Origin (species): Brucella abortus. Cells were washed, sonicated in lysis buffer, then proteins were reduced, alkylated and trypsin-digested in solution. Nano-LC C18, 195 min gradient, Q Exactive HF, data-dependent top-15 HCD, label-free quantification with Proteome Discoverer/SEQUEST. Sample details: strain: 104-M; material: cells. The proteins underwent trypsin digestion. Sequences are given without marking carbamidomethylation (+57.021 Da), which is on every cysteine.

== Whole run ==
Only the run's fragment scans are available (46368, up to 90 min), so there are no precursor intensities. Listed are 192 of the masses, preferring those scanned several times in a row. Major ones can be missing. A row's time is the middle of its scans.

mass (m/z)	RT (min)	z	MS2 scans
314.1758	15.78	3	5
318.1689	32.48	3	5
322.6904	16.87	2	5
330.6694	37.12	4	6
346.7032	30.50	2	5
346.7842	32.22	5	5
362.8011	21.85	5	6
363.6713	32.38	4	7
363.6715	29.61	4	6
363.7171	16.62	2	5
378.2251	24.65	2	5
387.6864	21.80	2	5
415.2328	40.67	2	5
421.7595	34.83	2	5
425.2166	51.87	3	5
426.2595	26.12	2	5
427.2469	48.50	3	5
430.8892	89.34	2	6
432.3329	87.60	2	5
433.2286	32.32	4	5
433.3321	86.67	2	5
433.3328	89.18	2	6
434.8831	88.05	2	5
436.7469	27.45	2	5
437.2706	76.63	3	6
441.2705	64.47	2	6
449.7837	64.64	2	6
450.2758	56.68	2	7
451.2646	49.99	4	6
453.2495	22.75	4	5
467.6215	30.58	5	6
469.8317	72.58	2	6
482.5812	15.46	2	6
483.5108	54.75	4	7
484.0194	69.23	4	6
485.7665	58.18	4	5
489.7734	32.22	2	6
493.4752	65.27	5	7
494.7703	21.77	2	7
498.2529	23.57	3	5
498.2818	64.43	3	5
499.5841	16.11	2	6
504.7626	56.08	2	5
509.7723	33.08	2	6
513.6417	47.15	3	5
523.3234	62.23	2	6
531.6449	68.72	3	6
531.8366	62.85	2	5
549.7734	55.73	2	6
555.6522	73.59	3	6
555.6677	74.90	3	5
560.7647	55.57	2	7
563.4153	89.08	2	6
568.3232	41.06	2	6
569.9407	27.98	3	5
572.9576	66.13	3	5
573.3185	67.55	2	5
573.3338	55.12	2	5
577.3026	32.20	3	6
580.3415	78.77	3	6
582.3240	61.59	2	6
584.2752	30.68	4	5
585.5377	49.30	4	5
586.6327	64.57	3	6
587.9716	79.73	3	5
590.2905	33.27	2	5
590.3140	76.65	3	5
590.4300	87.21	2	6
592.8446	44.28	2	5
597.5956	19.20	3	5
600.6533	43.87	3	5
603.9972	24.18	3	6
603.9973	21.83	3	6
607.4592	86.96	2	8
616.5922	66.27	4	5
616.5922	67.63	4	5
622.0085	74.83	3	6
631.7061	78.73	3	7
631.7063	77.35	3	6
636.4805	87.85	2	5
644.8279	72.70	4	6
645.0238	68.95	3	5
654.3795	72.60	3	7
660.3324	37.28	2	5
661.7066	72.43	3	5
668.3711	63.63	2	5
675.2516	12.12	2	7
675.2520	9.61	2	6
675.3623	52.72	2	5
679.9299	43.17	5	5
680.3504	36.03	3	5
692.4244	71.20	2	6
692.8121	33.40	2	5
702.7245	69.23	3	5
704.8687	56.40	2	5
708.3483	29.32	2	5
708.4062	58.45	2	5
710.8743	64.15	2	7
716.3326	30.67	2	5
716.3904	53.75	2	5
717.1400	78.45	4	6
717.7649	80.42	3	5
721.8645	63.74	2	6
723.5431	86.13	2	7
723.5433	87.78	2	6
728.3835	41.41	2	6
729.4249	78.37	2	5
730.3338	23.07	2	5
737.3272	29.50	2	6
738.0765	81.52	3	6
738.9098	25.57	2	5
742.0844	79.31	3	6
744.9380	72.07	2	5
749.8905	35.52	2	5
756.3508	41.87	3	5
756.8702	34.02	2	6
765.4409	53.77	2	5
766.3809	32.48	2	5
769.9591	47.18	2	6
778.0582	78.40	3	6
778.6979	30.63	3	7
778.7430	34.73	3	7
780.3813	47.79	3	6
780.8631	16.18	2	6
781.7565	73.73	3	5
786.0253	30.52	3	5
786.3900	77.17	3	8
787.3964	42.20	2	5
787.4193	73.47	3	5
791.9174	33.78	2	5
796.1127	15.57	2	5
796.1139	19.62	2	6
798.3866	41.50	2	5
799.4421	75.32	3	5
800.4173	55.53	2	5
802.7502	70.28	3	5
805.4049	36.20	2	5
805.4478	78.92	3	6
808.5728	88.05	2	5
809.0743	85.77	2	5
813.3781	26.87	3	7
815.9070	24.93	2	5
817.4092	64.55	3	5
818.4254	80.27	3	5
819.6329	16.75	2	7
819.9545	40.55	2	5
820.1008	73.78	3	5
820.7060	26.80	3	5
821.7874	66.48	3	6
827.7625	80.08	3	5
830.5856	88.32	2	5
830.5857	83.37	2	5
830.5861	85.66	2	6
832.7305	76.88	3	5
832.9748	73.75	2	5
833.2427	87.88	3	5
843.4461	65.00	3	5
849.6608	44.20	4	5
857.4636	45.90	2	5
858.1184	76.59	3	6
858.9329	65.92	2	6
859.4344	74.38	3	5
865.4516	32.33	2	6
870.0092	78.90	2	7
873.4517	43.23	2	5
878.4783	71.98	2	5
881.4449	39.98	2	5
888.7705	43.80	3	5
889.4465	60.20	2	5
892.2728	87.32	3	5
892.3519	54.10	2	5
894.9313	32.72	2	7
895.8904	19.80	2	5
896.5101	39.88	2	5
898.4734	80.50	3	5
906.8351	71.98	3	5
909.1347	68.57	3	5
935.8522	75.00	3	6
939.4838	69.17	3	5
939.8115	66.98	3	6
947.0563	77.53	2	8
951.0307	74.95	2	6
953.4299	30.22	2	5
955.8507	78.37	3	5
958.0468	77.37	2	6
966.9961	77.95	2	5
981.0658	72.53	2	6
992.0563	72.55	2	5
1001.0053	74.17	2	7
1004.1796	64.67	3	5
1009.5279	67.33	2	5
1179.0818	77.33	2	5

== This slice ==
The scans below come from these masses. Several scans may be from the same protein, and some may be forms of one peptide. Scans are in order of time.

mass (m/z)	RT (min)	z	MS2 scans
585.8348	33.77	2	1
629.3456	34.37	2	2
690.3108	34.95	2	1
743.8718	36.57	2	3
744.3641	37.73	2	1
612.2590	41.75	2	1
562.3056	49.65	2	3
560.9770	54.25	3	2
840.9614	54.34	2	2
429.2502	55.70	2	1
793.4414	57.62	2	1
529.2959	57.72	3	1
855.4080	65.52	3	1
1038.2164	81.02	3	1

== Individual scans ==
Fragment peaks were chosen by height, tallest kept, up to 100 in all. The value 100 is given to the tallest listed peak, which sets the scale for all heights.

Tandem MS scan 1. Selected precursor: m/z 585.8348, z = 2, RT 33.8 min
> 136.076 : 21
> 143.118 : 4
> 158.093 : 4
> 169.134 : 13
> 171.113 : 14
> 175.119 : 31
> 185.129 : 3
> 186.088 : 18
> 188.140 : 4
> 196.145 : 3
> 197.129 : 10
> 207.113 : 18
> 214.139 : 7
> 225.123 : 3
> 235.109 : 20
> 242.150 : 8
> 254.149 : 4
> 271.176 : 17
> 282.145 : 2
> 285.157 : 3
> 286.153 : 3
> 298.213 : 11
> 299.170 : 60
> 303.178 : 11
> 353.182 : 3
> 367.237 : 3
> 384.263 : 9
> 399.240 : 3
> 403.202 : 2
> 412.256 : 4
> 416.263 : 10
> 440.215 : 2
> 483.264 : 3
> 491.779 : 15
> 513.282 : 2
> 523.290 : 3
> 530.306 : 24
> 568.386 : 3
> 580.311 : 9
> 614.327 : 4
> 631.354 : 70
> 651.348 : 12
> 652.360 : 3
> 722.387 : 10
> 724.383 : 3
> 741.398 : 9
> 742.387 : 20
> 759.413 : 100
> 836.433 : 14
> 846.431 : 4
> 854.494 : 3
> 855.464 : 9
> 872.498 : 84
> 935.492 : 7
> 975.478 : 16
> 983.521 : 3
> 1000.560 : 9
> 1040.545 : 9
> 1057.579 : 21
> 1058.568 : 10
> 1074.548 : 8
Ranking:
1. LGQLQTNLQR (0.99)
Marked peaks: 143.118 is a2, 158.093 is y1-NH3, 171.113 is b2, 175.119 is y1, 186.088 is internal GQ, 242.150 is internal QL, 271.176 is a3, 282.145 is b3-NH3, 286.153 is y2-NH3, 299.170 is b3, 303.178 is y2, 384.263 is a4, 399.240 is y3-NH3, 412.256 is b4, 416.263 is y3, 491.779 is y8-H2O²⁺, 513.282 is y4-NH3, 523.290 is b5-NH3, 530.306 is y4, 614.327 is y5-NH3, 631.354 is y5, 741.398 is y6-H2O, 742.387 is y6-NH3, 759.413 is y6, 854.494 is y7-H2O, 855.464 is y7-NH3, 872.498 is y7, 983.521 is y8-NH3, 1000.560 is y8, 1040.545 is y9-NH3, 1057.579 is y9

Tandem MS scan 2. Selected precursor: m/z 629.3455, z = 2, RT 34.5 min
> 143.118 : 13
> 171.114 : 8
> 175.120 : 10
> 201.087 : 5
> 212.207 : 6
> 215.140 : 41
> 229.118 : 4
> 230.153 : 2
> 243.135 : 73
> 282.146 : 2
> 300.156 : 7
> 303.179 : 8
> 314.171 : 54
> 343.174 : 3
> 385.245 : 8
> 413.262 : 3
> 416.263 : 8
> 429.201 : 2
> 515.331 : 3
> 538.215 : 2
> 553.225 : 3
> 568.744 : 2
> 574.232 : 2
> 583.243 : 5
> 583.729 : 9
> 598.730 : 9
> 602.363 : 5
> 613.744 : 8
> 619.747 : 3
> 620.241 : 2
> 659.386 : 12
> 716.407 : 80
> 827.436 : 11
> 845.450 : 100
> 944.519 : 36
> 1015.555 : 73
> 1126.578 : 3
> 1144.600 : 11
Ranking:
1. IEAVEGGSVIQR (0.99)
Marked peaks: 143.118 is internal AV-CO, 171.114 is internal AV, 175.120 is y1, 201.087 is internal EA, 215.140 is a2, 229.118 is internal VE, 243.135 is b2, 282.146 is internal EAV-H2O, 300.156 is internal EAV, 303.179 is y2, 314.171 is b3, 416.263 is y3, 429.201 is internal EAVE, 515.331 is y4, 602.363 is y5, 659.386 is y6, 716.407 is y7, 827.436 is y8-H2O, 845.450 is y8, 944.519 is y9, 1015.555 is y10, 1144.600 is y11

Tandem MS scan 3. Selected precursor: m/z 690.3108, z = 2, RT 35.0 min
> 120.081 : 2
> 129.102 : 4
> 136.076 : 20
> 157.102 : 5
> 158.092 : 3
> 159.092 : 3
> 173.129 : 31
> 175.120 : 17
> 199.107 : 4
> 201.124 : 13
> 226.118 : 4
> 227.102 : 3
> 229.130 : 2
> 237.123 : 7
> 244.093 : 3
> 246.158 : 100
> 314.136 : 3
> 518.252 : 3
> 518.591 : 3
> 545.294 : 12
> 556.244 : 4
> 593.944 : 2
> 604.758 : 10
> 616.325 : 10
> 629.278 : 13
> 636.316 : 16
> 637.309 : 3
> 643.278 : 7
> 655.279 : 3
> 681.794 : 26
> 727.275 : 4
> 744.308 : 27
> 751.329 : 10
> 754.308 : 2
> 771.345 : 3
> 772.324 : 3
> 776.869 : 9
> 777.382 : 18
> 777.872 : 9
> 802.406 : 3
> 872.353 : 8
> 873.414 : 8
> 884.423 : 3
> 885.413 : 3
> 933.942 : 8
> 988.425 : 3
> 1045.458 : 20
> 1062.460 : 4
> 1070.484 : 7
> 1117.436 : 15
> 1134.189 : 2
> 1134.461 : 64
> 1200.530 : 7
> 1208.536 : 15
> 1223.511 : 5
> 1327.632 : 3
Ranking:
1. RGNWDDQFDAR (0.99)
Marked peaks: 120.081 is imm(F), 158.092 is y1-NH3, 159.092 is imm(W), 175.120 is y1, 229.130 is y2-NH3, 244.093 is internal DQ, 246.158 is y2, 629.278 is b5, 636.316 is y5, 681.794 is prec-NH3²⁺, 727.275 is b6-NH3, 744.308 is b6, 751.329 is y6, 872.353 is b7, 1117.436 is b9-NH3, 1134.461 is b9, 1223.511 is y10

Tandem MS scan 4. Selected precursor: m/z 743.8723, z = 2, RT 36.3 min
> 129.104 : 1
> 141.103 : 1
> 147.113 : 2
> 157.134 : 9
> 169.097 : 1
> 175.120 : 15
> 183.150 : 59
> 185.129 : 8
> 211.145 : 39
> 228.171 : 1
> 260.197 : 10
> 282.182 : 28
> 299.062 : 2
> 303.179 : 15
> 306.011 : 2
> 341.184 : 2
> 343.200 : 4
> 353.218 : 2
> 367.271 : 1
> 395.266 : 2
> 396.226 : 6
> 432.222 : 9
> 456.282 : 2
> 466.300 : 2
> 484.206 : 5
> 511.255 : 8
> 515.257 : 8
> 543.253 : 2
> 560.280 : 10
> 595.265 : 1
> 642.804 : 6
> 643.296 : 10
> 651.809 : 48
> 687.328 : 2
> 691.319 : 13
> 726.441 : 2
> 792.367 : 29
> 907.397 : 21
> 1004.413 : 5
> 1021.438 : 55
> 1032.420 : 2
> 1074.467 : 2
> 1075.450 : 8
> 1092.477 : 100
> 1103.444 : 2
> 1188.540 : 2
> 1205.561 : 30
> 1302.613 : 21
Ranking:
1. LAPLANDTMQEQR (0.99)
Marked peaks: 141.103 is internal AP-CO, 157.134 is a2, 169.097 is internal AP, 175.120 is y1, 183.150 is internal PL-CO, 185.129 is b2, 211.145 is internal PL, 282.182 is b3, 303.179 is y2, 353.218 is internal APLA, 367.271 is a4, 395.266 is b4, 396.226 is internal PLAN, 432.222 is y3, 466.300 is b5, 511.255 is internal PLAND, 543.253 is y4-NH3, 560.280 is y4, 642.804 is y11-H2O²⁺, 643.296 is y11-NH3²⁺, 651.809 is y11²⁺, 687.328 is y12²⁺, 691.319 is y5, 792.367 is y6, 907.397 is y7, 1004.413 is y8-NH3, 1021.438 is y8, 1074.467 is y9-H2O, 1075.450 is y9-NH3, 1092.477 is y9, 1188.540 is y10-NH3, 1205.561 is y10, 1302.613 is y11

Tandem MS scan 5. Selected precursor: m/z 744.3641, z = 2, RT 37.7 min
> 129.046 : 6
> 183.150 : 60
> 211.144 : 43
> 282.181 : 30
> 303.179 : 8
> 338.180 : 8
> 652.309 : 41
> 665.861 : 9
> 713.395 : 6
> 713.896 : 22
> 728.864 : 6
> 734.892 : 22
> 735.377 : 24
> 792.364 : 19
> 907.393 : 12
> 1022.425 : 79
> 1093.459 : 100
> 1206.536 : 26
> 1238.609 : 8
Relative to scan 4, the neutral mass is about 0.98 Da heavier. Shared peaks include that scan's b3, y2, y6 and y7. Moved by the same mass, divided by the ion's charge: scan 4's y8 to 1022.425, y9 to 1093.459, y10 to 1206.536, y11²⁺ to 652.309.
Ranking:
1. LAPLAN(+0.98)DTMQEQR (0.99)
Marked peaks: 183.150 is internal PL-CO, 211.144 is internal PL, 282.181 is b3, 303.179 is y2, 652.309 is y11²⁺, 792.364 is y6, 907.393 is y7, 1022.425 is y8, 1093.459 is y9, 1206.536 is y10

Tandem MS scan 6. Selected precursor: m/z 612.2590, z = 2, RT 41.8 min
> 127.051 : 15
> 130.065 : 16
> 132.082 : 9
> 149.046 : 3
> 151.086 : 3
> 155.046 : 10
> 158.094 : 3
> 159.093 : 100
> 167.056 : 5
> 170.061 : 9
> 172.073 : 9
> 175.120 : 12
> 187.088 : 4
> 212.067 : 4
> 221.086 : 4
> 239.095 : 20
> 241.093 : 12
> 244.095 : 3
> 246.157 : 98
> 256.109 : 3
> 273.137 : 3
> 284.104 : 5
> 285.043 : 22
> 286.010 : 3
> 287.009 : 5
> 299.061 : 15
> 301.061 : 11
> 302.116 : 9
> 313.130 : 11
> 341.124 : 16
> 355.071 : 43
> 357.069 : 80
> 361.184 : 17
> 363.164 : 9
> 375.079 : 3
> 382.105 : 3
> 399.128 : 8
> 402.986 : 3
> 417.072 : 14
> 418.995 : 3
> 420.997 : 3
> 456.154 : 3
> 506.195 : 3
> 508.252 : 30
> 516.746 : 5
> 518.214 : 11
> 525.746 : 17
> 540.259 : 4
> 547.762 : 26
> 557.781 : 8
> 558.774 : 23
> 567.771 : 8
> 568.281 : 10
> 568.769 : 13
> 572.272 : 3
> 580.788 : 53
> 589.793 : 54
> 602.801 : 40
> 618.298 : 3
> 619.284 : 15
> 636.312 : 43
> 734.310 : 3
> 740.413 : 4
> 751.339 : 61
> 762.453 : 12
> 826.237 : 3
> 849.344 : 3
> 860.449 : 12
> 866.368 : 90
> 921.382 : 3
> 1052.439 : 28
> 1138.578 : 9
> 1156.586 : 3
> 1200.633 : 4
Compared with scan 3, the neutral mass is about 156.10 Da lighter. Recurring here: scan 3's y1, y2, y5 and y6.
Ranking:
1. GNWDDQFDAR (0.99)
Marked peaks: 155.046 is b2-NH3, 158.094 is y1-NH3, 159.093 is imm(W), 172.073 is b2, 175.120 is y1, 244.095 is internal DQ, 246.157 is y2, 302.116 is internal WD, 341.124 is b3-NH3, 361.184 is y3, 456.154 is b4-NH3, 508.252 is y4, 518.214 is y8-NH3²⁺, 618.298 is y5-H2O, 619.284 is y5-NH3, 636.312 is y5, 734.310 is y6-NH3, 751.339 is y6, 849.344 is y7-NH3, 866.368 is y7, 1052.439 is y8

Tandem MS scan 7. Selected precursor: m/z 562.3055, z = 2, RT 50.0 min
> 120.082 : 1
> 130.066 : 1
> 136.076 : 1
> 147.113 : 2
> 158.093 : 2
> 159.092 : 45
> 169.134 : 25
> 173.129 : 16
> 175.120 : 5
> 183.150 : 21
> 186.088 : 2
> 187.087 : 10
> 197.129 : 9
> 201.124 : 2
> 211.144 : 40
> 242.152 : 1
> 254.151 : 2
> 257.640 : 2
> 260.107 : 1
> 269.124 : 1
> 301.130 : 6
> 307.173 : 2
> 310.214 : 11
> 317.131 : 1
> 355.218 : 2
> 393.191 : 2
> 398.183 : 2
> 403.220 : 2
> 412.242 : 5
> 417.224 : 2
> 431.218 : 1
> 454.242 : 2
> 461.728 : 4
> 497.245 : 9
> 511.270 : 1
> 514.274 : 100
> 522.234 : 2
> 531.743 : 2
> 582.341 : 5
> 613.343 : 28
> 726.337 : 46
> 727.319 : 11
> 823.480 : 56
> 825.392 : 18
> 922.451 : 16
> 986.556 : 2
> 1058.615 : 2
Ranking:
1. GGWPLVPGNAR (0.99)
Marked peaks: 158.093 is y1-NH3, 159.092 is imm(W), 169.134 is internal VP-CO, 175.120 is y1, 183.150 is internal PL-CO, 186.088 is internal NA, 197.129 is internal VP, 211.144 is internal PL, 254.151 is internal VPG, 257.640 is y5²⁺, 269.124 is internal PGN, 301.130 is b3, 307.173 is y6²⁺, 310.214 is internal PLV, 398.183 is b4, 412.242 is y8²⁺, 417.224 is y4, 497.245 is y5-NH3, 511.270 is b5, 514.274 is y5, 613.343 is y6, 823.480 is y8

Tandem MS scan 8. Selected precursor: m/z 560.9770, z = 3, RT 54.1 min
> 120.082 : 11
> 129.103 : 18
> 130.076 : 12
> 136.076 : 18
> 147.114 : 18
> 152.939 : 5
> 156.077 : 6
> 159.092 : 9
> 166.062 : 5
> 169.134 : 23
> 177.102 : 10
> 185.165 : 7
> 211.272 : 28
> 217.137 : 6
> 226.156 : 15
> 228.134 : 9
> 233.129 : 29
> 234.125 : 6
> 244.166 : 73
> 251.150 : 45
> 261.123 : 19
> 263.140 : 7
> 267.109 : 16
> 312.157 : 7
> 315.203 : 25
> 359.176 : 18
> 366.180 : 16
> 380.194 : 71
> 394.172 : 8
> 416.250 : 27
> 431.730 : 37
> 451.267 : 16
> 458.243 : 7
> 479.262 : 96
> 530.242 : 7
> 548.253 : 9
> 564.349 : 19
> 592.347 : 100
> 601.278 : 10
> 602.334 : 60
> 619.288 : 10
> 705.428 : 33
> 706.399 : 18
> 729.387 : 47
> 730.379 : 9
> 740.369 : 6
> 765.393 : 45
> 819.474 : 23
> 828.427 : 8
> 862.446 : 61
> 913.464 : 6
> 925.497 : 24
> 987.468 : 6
Ranking:
1. IHEVILNPYWTAPK (0.99)
Marked peaks: 129.103 is y1-H2O, 136.076 is imm(Y), 147.114 is y1, 159.092 is imm(W), 226.156 is y2-H2O, 228.134 is internal LN, 233.129 is internal PY-CO, 244.166 is y2, 251.150 is b2, 261.123 is internal PY, 267.109 is internal HE, 315.203 is y3, 366.180 is internal HEV, 380.194 is b3, 416.250 is y4, 431.730 is y7²⁺, 451.267 is a4, 479.262 is b4, 548.253 is internal PYWT, 564.349 is a5, 592.347 is b5, 602.334 is y5, 619.288 is internal PYWTA, 705.428 is b6, 765.393 is y6, 819.474 is b7, 862.446 is y7

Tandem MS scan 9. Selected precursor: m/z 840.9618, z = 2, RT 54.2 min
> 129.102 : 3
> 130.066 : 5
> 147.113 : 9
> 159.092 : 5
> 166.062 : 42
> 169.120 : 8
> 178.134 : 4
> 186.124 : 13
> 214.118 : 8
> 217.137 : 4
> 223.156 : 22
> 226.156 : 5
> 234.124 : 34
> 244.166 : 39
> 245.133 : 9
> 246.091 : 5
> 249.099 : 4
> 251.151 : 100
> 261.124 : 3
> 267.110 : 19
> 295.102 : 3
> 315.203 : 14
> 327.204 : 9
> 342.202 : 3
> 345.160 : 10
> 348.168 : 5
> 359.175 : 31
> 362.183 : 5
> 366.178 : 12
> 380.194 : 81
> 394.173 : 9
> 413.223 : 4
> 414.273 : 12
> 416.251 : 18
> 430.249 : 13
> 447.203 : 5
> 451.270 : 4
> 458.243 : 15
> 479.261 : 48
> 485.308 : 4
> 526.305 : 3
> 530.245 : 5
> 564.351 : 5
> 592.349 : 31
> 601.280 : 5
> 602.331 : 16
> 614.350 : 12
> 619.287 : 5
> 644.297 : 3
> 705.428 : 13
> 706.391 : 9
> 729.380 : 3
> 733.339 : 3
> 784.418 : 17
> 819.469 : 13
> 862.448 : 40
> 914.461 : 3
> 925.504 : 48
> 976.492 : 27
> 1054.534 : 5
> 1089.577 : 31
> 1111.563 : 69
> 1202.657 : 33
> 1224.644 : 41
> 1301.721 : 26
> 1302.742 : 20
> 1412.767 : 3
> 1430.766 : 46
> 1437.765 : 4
Same neutral mass as scan 8, in a different charge state and at about the same time. Shared peaks include scan 8's b6, b7, y1, y2, y3, y4, y5 and y7.
Ranking:
1. IHEVILNPYWTAPK (0.99)
Marked peaks: 129.102 is y1-H2O, 147.113 is y1, 159.092 is imm(W), 223.156 is a2, 226.156 is y2-H2O, 244.166 is y2, 249.099 is internal HE-H2O, 251.151 is b2, 261.124 is internal PY, 267.110 is internal HE, 315.203 is y3, 342.202 is internal EVI, 348.168 is internal HEV-H2O, 362.183 is b3-H2O, 366.178 is internal HEV, 380.194 is b3, 416.251 is y4, 447.203 is internal PYW, 451.270 is a4, 479.261 is b4, 564.351 is a5, 592.349 is b5, 602.331 is y5, 619.287 is internal PYWTA, 705.428 is b6, 784.418 is y13²⁺, 819.469 is b7, 862.448 is y7, 976.492 is y8, 1089.577 is y9, 1202.657 is y10, 1301.721 is y11, 1412.767 is y12-H2O, 1430.766 is y12, 1437.765 is b12
Likely interfering peptide: IMNVIGEPVDEAGPIK [z=2] - 245.133 is b2, 359.175 is b3, 414.273 is y4, 458.243 is b4, 485.308 is y5, 614.350 is y6, 729.380 is y7, 925.504 is y9, 1111.563 is y11, 1224.644 is y12

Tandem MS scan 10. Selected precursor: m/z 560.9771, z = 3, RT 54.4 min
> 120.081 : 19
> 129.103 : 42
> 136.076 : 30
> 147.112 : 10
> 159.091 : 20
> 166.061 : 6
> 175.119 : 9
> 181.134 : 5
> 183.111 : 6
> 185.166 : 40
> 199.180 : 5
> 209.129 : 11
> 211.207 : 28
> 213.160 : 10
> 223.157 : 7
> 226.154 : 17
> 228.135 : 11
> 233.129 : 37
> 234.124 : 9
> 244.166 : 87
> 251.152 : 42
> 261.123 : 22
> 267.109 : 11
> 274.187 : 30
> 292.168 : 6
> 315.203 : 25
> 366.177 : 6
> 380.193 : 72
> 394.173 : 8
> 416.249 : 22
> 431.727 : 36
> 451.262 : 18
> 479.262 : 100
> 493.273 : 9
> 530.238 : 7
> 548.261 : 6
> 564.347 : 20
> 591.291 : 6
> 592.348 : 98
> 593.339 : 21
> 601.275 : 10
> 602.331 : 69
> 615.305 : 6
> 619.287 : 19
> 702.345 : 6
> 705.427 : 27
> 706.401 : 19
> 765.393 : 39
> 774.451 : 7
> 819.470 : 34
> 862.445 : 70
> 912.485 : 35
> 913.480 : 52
The same precursor as scan 8 and at about the same time. Shared peaks include that scan's y1, y2, y3, y4, y5, y6, y7 and y7²⁺.
Ranking:
1. IHEVILNPYWTAPK (0.99)
Marked peaks: 129.103 is y1-H2O, 136.076 is imm(Y), 147.112 is y1, 159.091 is imm(W), 185.166 is internal VI-CO, 213.160 is internal VI, 223.157 is a2, 226.154 is y2-H2O, 228.135 is internal LN, 233.129 is internal PY-CO, 244.166 is y2, 251.152 is b2, 261.123 is internal PY, 267.109 is internal HE, 315.203 is y3, 366.177 is internal HEV, 380.193 is b3, 416.249 is y4, 431.727 is y7²⁺, 479.262 is b4, 564.347 is a5, 592.348 is b5, 602.331 is y5, 619.287 is internal PYWTA, 705.427 is b6, 765.393 is y6, 819.470 is b7, 862.445 is y7

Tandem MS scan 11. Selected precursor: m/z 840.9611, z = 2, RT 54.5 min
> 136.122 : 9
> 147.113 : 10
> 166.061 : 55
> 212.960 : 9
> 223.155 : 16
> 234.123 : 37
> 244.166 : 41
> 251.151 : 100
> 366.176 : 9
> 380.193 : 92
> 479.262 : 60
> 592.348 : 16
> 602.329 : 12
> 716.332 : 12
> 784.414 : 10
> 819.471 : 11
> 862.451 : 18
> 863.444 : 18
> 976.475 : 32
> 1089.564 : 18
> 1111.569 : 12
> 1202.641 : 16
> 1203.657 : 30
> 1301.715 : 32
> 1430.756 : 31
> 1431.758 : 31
The same precursor as scan 9 and at about the same time. Recurring here: scan 9's y5, y7, y8, y9, y10, y11, y12 and y13²⁺.
Ranking:
1. IHEVILNPYWTAPK (0.99)
Marked peaks: 147.113 is y1, 223.155 is a2, 244.166 is y2, 251.151 is b2, 366.176 is internal HEV, 380.193 is b3, 479.262 is b4, 592.348 is b5, 602.329 is y5, 784.414 is y13²⁺, 819.471 is b7, 862.451 is y7, 976.475 is y8, 1089.564 is y9, 1202.641 is y10, 1301.715 is y11, 1430.756 is y12, 1431.758 is y12 M+1

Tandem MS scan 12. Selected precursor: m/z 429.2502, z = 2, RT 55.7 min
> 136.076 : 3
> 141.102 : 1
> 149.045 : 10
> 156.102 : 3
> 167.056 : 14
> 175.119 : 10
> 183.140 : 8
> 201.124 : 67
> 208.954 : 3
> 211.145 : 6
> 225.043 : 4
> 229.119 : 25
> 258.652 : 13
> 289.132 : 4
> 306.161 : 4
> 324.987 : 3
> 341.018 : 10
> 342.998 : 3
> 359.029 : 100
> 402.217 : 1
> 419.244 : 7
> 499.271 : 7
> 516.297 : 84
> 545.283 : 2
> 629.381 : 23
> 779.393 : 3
Ranking:
1. DIIPLMR (0.99)
Marked peaks: 175.119 is y1, 201.124 is a2, 211.145 is internal IP, 229.119 is b2, 258.652 is y4²⁺, 289.132 is y2-NH3, 306.161 is y2, 402.217 is y3-NH3, 419.244 is y3, 499.271 is y4-NH3, 516.297 is y4, 629.381 is y5

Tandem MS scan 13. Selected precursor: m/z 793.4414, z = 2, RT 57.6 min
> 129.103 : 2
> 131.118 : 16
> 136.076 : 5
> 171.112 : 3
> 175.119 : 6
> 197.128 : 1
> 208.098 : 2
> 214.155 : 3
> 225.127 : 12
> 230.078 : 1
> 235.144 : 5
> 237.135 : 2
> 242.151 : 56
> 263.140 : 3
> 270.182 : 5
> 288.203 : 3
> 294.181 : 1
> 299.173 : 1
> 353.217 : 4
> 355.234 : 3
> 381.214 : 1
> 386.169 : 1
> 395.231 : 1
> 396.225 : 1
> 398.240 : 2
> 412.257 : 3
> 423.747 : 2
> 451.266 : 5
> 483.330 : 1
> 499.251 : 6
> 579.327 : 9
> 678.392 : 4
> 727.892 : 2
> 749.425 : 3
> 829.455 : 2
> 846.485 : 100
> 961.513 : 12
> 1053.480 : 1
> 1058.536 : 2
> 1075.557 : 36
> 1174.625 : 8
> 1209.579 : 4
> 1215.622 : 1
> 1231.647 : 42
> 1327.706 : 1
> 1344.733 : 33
Ranking:
1. LQIGVNDPAVQYLR (0.99)
Marked peaks: 136.076 is imm(Y), 171.112 is internal IG, 175.119 is y1, 214.155 is a2, 225.127 is b2-NH3, 230.078 is internal ND, 242.151 is b2, 270.182 is internal IGV, 288.203 is y2, 299.173 is internal QIG, 355.234 is b3, 386.169 is internal GVND, 395.231 is b4-NH3, 396.225 is internal PAVQ, 398.240 is internal QIGV, 412.257 is b4, 423.747 is y7²⁺, 451.266 is y3, 579.327 is y4, 678.392 is y5, 727.892 is y13-H2O²⁺, 829.455 is y7-NH3, 846.485 is y7, 961.513 is y8, 1058.536 is y9-NH3, 1075.557 is y9, 1174.625 is y10, 1231.647 is y11, 1327.706 is y12-NH3, 1344.733 is y12

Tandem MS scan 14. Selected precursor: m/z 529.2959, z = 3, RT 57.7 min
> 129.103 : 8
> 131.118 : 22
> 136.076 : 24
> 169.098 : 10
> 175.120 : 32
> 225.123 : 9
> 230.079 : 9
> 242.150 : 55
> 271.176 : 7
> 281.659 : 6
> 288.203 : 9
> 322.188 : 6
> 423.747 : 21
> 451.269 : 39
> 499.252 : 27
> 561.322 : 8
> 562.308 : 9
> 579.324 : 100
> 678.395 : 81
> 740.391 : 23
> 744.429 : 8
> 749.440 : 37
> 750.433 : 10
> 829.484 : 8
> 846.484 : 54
The same neutral mass as scan 13, at another charge and at about the same time. Shared peaks include scan 13's b2, y1, y2, y3, y4, y5, y7 and y7²⁺.
Ranking:
1. LQIGVNDPAVQYLR (0.99)
Marked peaks: 136.076 is imm(Y), 169.098 is internal PA, 175.120 is y1, 225.123 is b2-NH3, 230.079 is internal ND, 242.150 is b2, 271.176 is y2-NH3, 288.203 is y2, 423.747 is y7²⁺, 451.269 is y3, 562.308 is y4-NH3, 579.324 is y4, 678.395 is y5, 740.391 is b7, 749.440 is y6, 846.484 is y7

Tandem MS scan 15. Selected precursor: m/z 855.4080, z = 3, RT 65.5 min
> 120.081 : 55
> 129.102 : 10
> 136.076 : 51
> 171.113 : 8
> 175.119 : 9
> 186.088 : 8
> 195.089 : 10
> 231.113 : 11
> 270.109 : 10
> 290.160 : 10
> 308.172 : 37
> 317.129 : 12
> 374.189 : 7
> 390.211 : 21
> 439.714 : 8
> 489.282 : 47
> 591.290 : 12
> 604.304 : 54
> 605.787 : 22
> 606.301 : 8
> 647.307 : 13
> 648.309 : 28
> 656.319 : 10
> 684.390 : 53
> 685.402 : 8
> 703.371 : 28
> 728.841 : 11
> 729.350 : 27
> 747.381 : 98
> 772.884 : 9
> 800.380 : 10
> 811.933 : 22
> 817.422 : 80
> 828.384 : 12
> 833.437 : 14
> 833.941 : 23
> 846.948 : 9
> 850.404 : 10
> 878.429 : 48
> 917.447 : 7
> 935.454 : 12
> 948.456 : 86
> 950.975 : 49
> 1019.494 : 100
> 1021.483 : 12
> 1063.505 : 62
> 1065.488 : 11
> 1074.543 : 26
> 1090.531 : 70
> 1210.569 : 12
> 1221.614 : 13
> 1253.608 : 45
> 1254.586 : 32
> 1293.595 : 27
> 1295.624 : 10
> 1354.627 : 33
Ranking:
1. HGLPADGVMGQFTYAAMNVDVNTR (0.99)
Marked peaks: 120.081 is imm(F), 136.076 is imm(Y), 171.113 is internal GL, 175.119 is y1, 186.088 is internal GQ, 195.089 is b2, 290.160 is b3-H2O, 308.172 is b3, 317.129 is internal MGQ, 374.189 is b8²⁺, 390.211 is y3, 439.714 is b9²⁺, 489.282 is y4, 591.290 is b6, 604.304 is y5, 605.787 is b12²⁺, 647.307 is b13-H2O²⁺, 648.309 is b7, 656.319 is b13²⁺, 703.371 is y6, 728.841 is b14-H2O²⁺, 747.381 is b8, 800.380 is y7-NH3, 817.422 is y7, 878.429 is b9, 935.454 is b10, 948.456 is y8, 1019.494 is y9, 1063.505 is b11, 1090.531 is y10, 1210.569 is b12, 1253.608 is y11, 1293.595 is b13-H2O, 1354.627 is y12

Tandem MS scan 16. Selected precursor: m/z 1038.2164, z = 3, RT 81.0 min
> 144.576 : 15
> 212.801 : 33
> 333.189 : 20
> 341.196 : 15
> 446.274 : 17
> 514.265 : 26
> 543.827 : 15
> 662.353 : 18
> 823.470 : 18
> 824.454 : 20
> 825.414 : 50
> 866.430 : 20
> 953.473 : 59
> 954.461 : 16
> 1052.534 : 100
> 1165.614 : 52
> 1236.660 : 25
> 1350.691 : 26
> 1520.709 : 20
Ranking:
1. VATNQPVLSPQTVADIQNAIVQYTDIASR (0.90)
Marked peaks: 333.189 is y3, 446.274 is y4, 514.265 is b5, 662.353 is y6, 823.470 is b8, 825.414 is y7, 953.473 is y8, 1052.534 is y9, 1165.614 is y10, 1236.660 is b12, 1350.691 is y12

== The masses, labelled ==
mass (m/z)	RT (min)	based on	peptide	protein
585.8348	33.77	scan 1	LGQLQTNLQR	Peptidoglycan-binding protein, hypothetical (Q57DY7)
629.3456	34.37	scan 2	IEAVEGGSVIQR	Peptidoglycan-binding protein, hypothetical (Q57DY7)
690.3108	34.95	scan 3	RGNWDDQFDAR	Peptidoglycan-binding protein, hypothetical (Q57DY7)
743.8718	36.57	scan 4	LAPLANDTMQEQR	Peptidoglycan-binding protein, hypothetical (Q57DY7)
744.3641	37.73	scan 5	LAPLAN(+0.98)DTMQEQR	Peptidoglycan-binding protein, hypothetical (Q57DY7)
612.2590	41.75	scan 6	GNWDDQFDAR	Peptidoglycan-binding protein, hypothetical (Q57DY7)
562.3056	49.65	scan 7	GGWPLVPGNAR	Peptidoglycan-binding protein, hypothetical (Q57DY7)
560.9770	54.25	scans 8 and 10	IHEVILNPYWTAPK	Peptidoglycan-binding protein, hypothetical (Q57DY7)
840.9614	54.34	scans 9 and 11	IHEVILNPYWTAPK	Peptidoglycan-binding protein, hypothetical (Q57DY7)
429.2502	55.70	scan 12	DIIPLMR	Peptidoglycan-binding protein, hypothetical (Q57DY7)
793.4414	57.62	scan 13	LQIGVNDPAVQYLR	Peptidoglycan-binding protein, hypothetical (Q57DY7)
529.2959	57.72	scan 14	LQIGVNDPAVQYLR	Peptidoglycan-binding protein, hypothetical (Q57DY7)
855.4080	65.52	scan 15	HGLPADGVMGQFTYAAMNVDVNTR	Peptidoglycan-binding protein, hypothetical (Q57DY7)
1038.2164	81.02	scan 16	VATNQPVLSPQTVADIQNAIVQYTDIASR	Peptidoglycan-binding protein, hypothetical (Q57DY7)

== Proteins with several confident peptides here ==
- Scans 1, 2, 3, 4, 5, 6, 7, 8, 9, 10, 11, 12, 13, 14, 15 and 16: 11 peptides of Peptidoglycan-binding protein, hypothetical (BruAb1_0779, Q57DY7). These scans cover residues 53-63, 70-123, 157-203, 214-225, 244-257 and 263-269 of its 433 residues.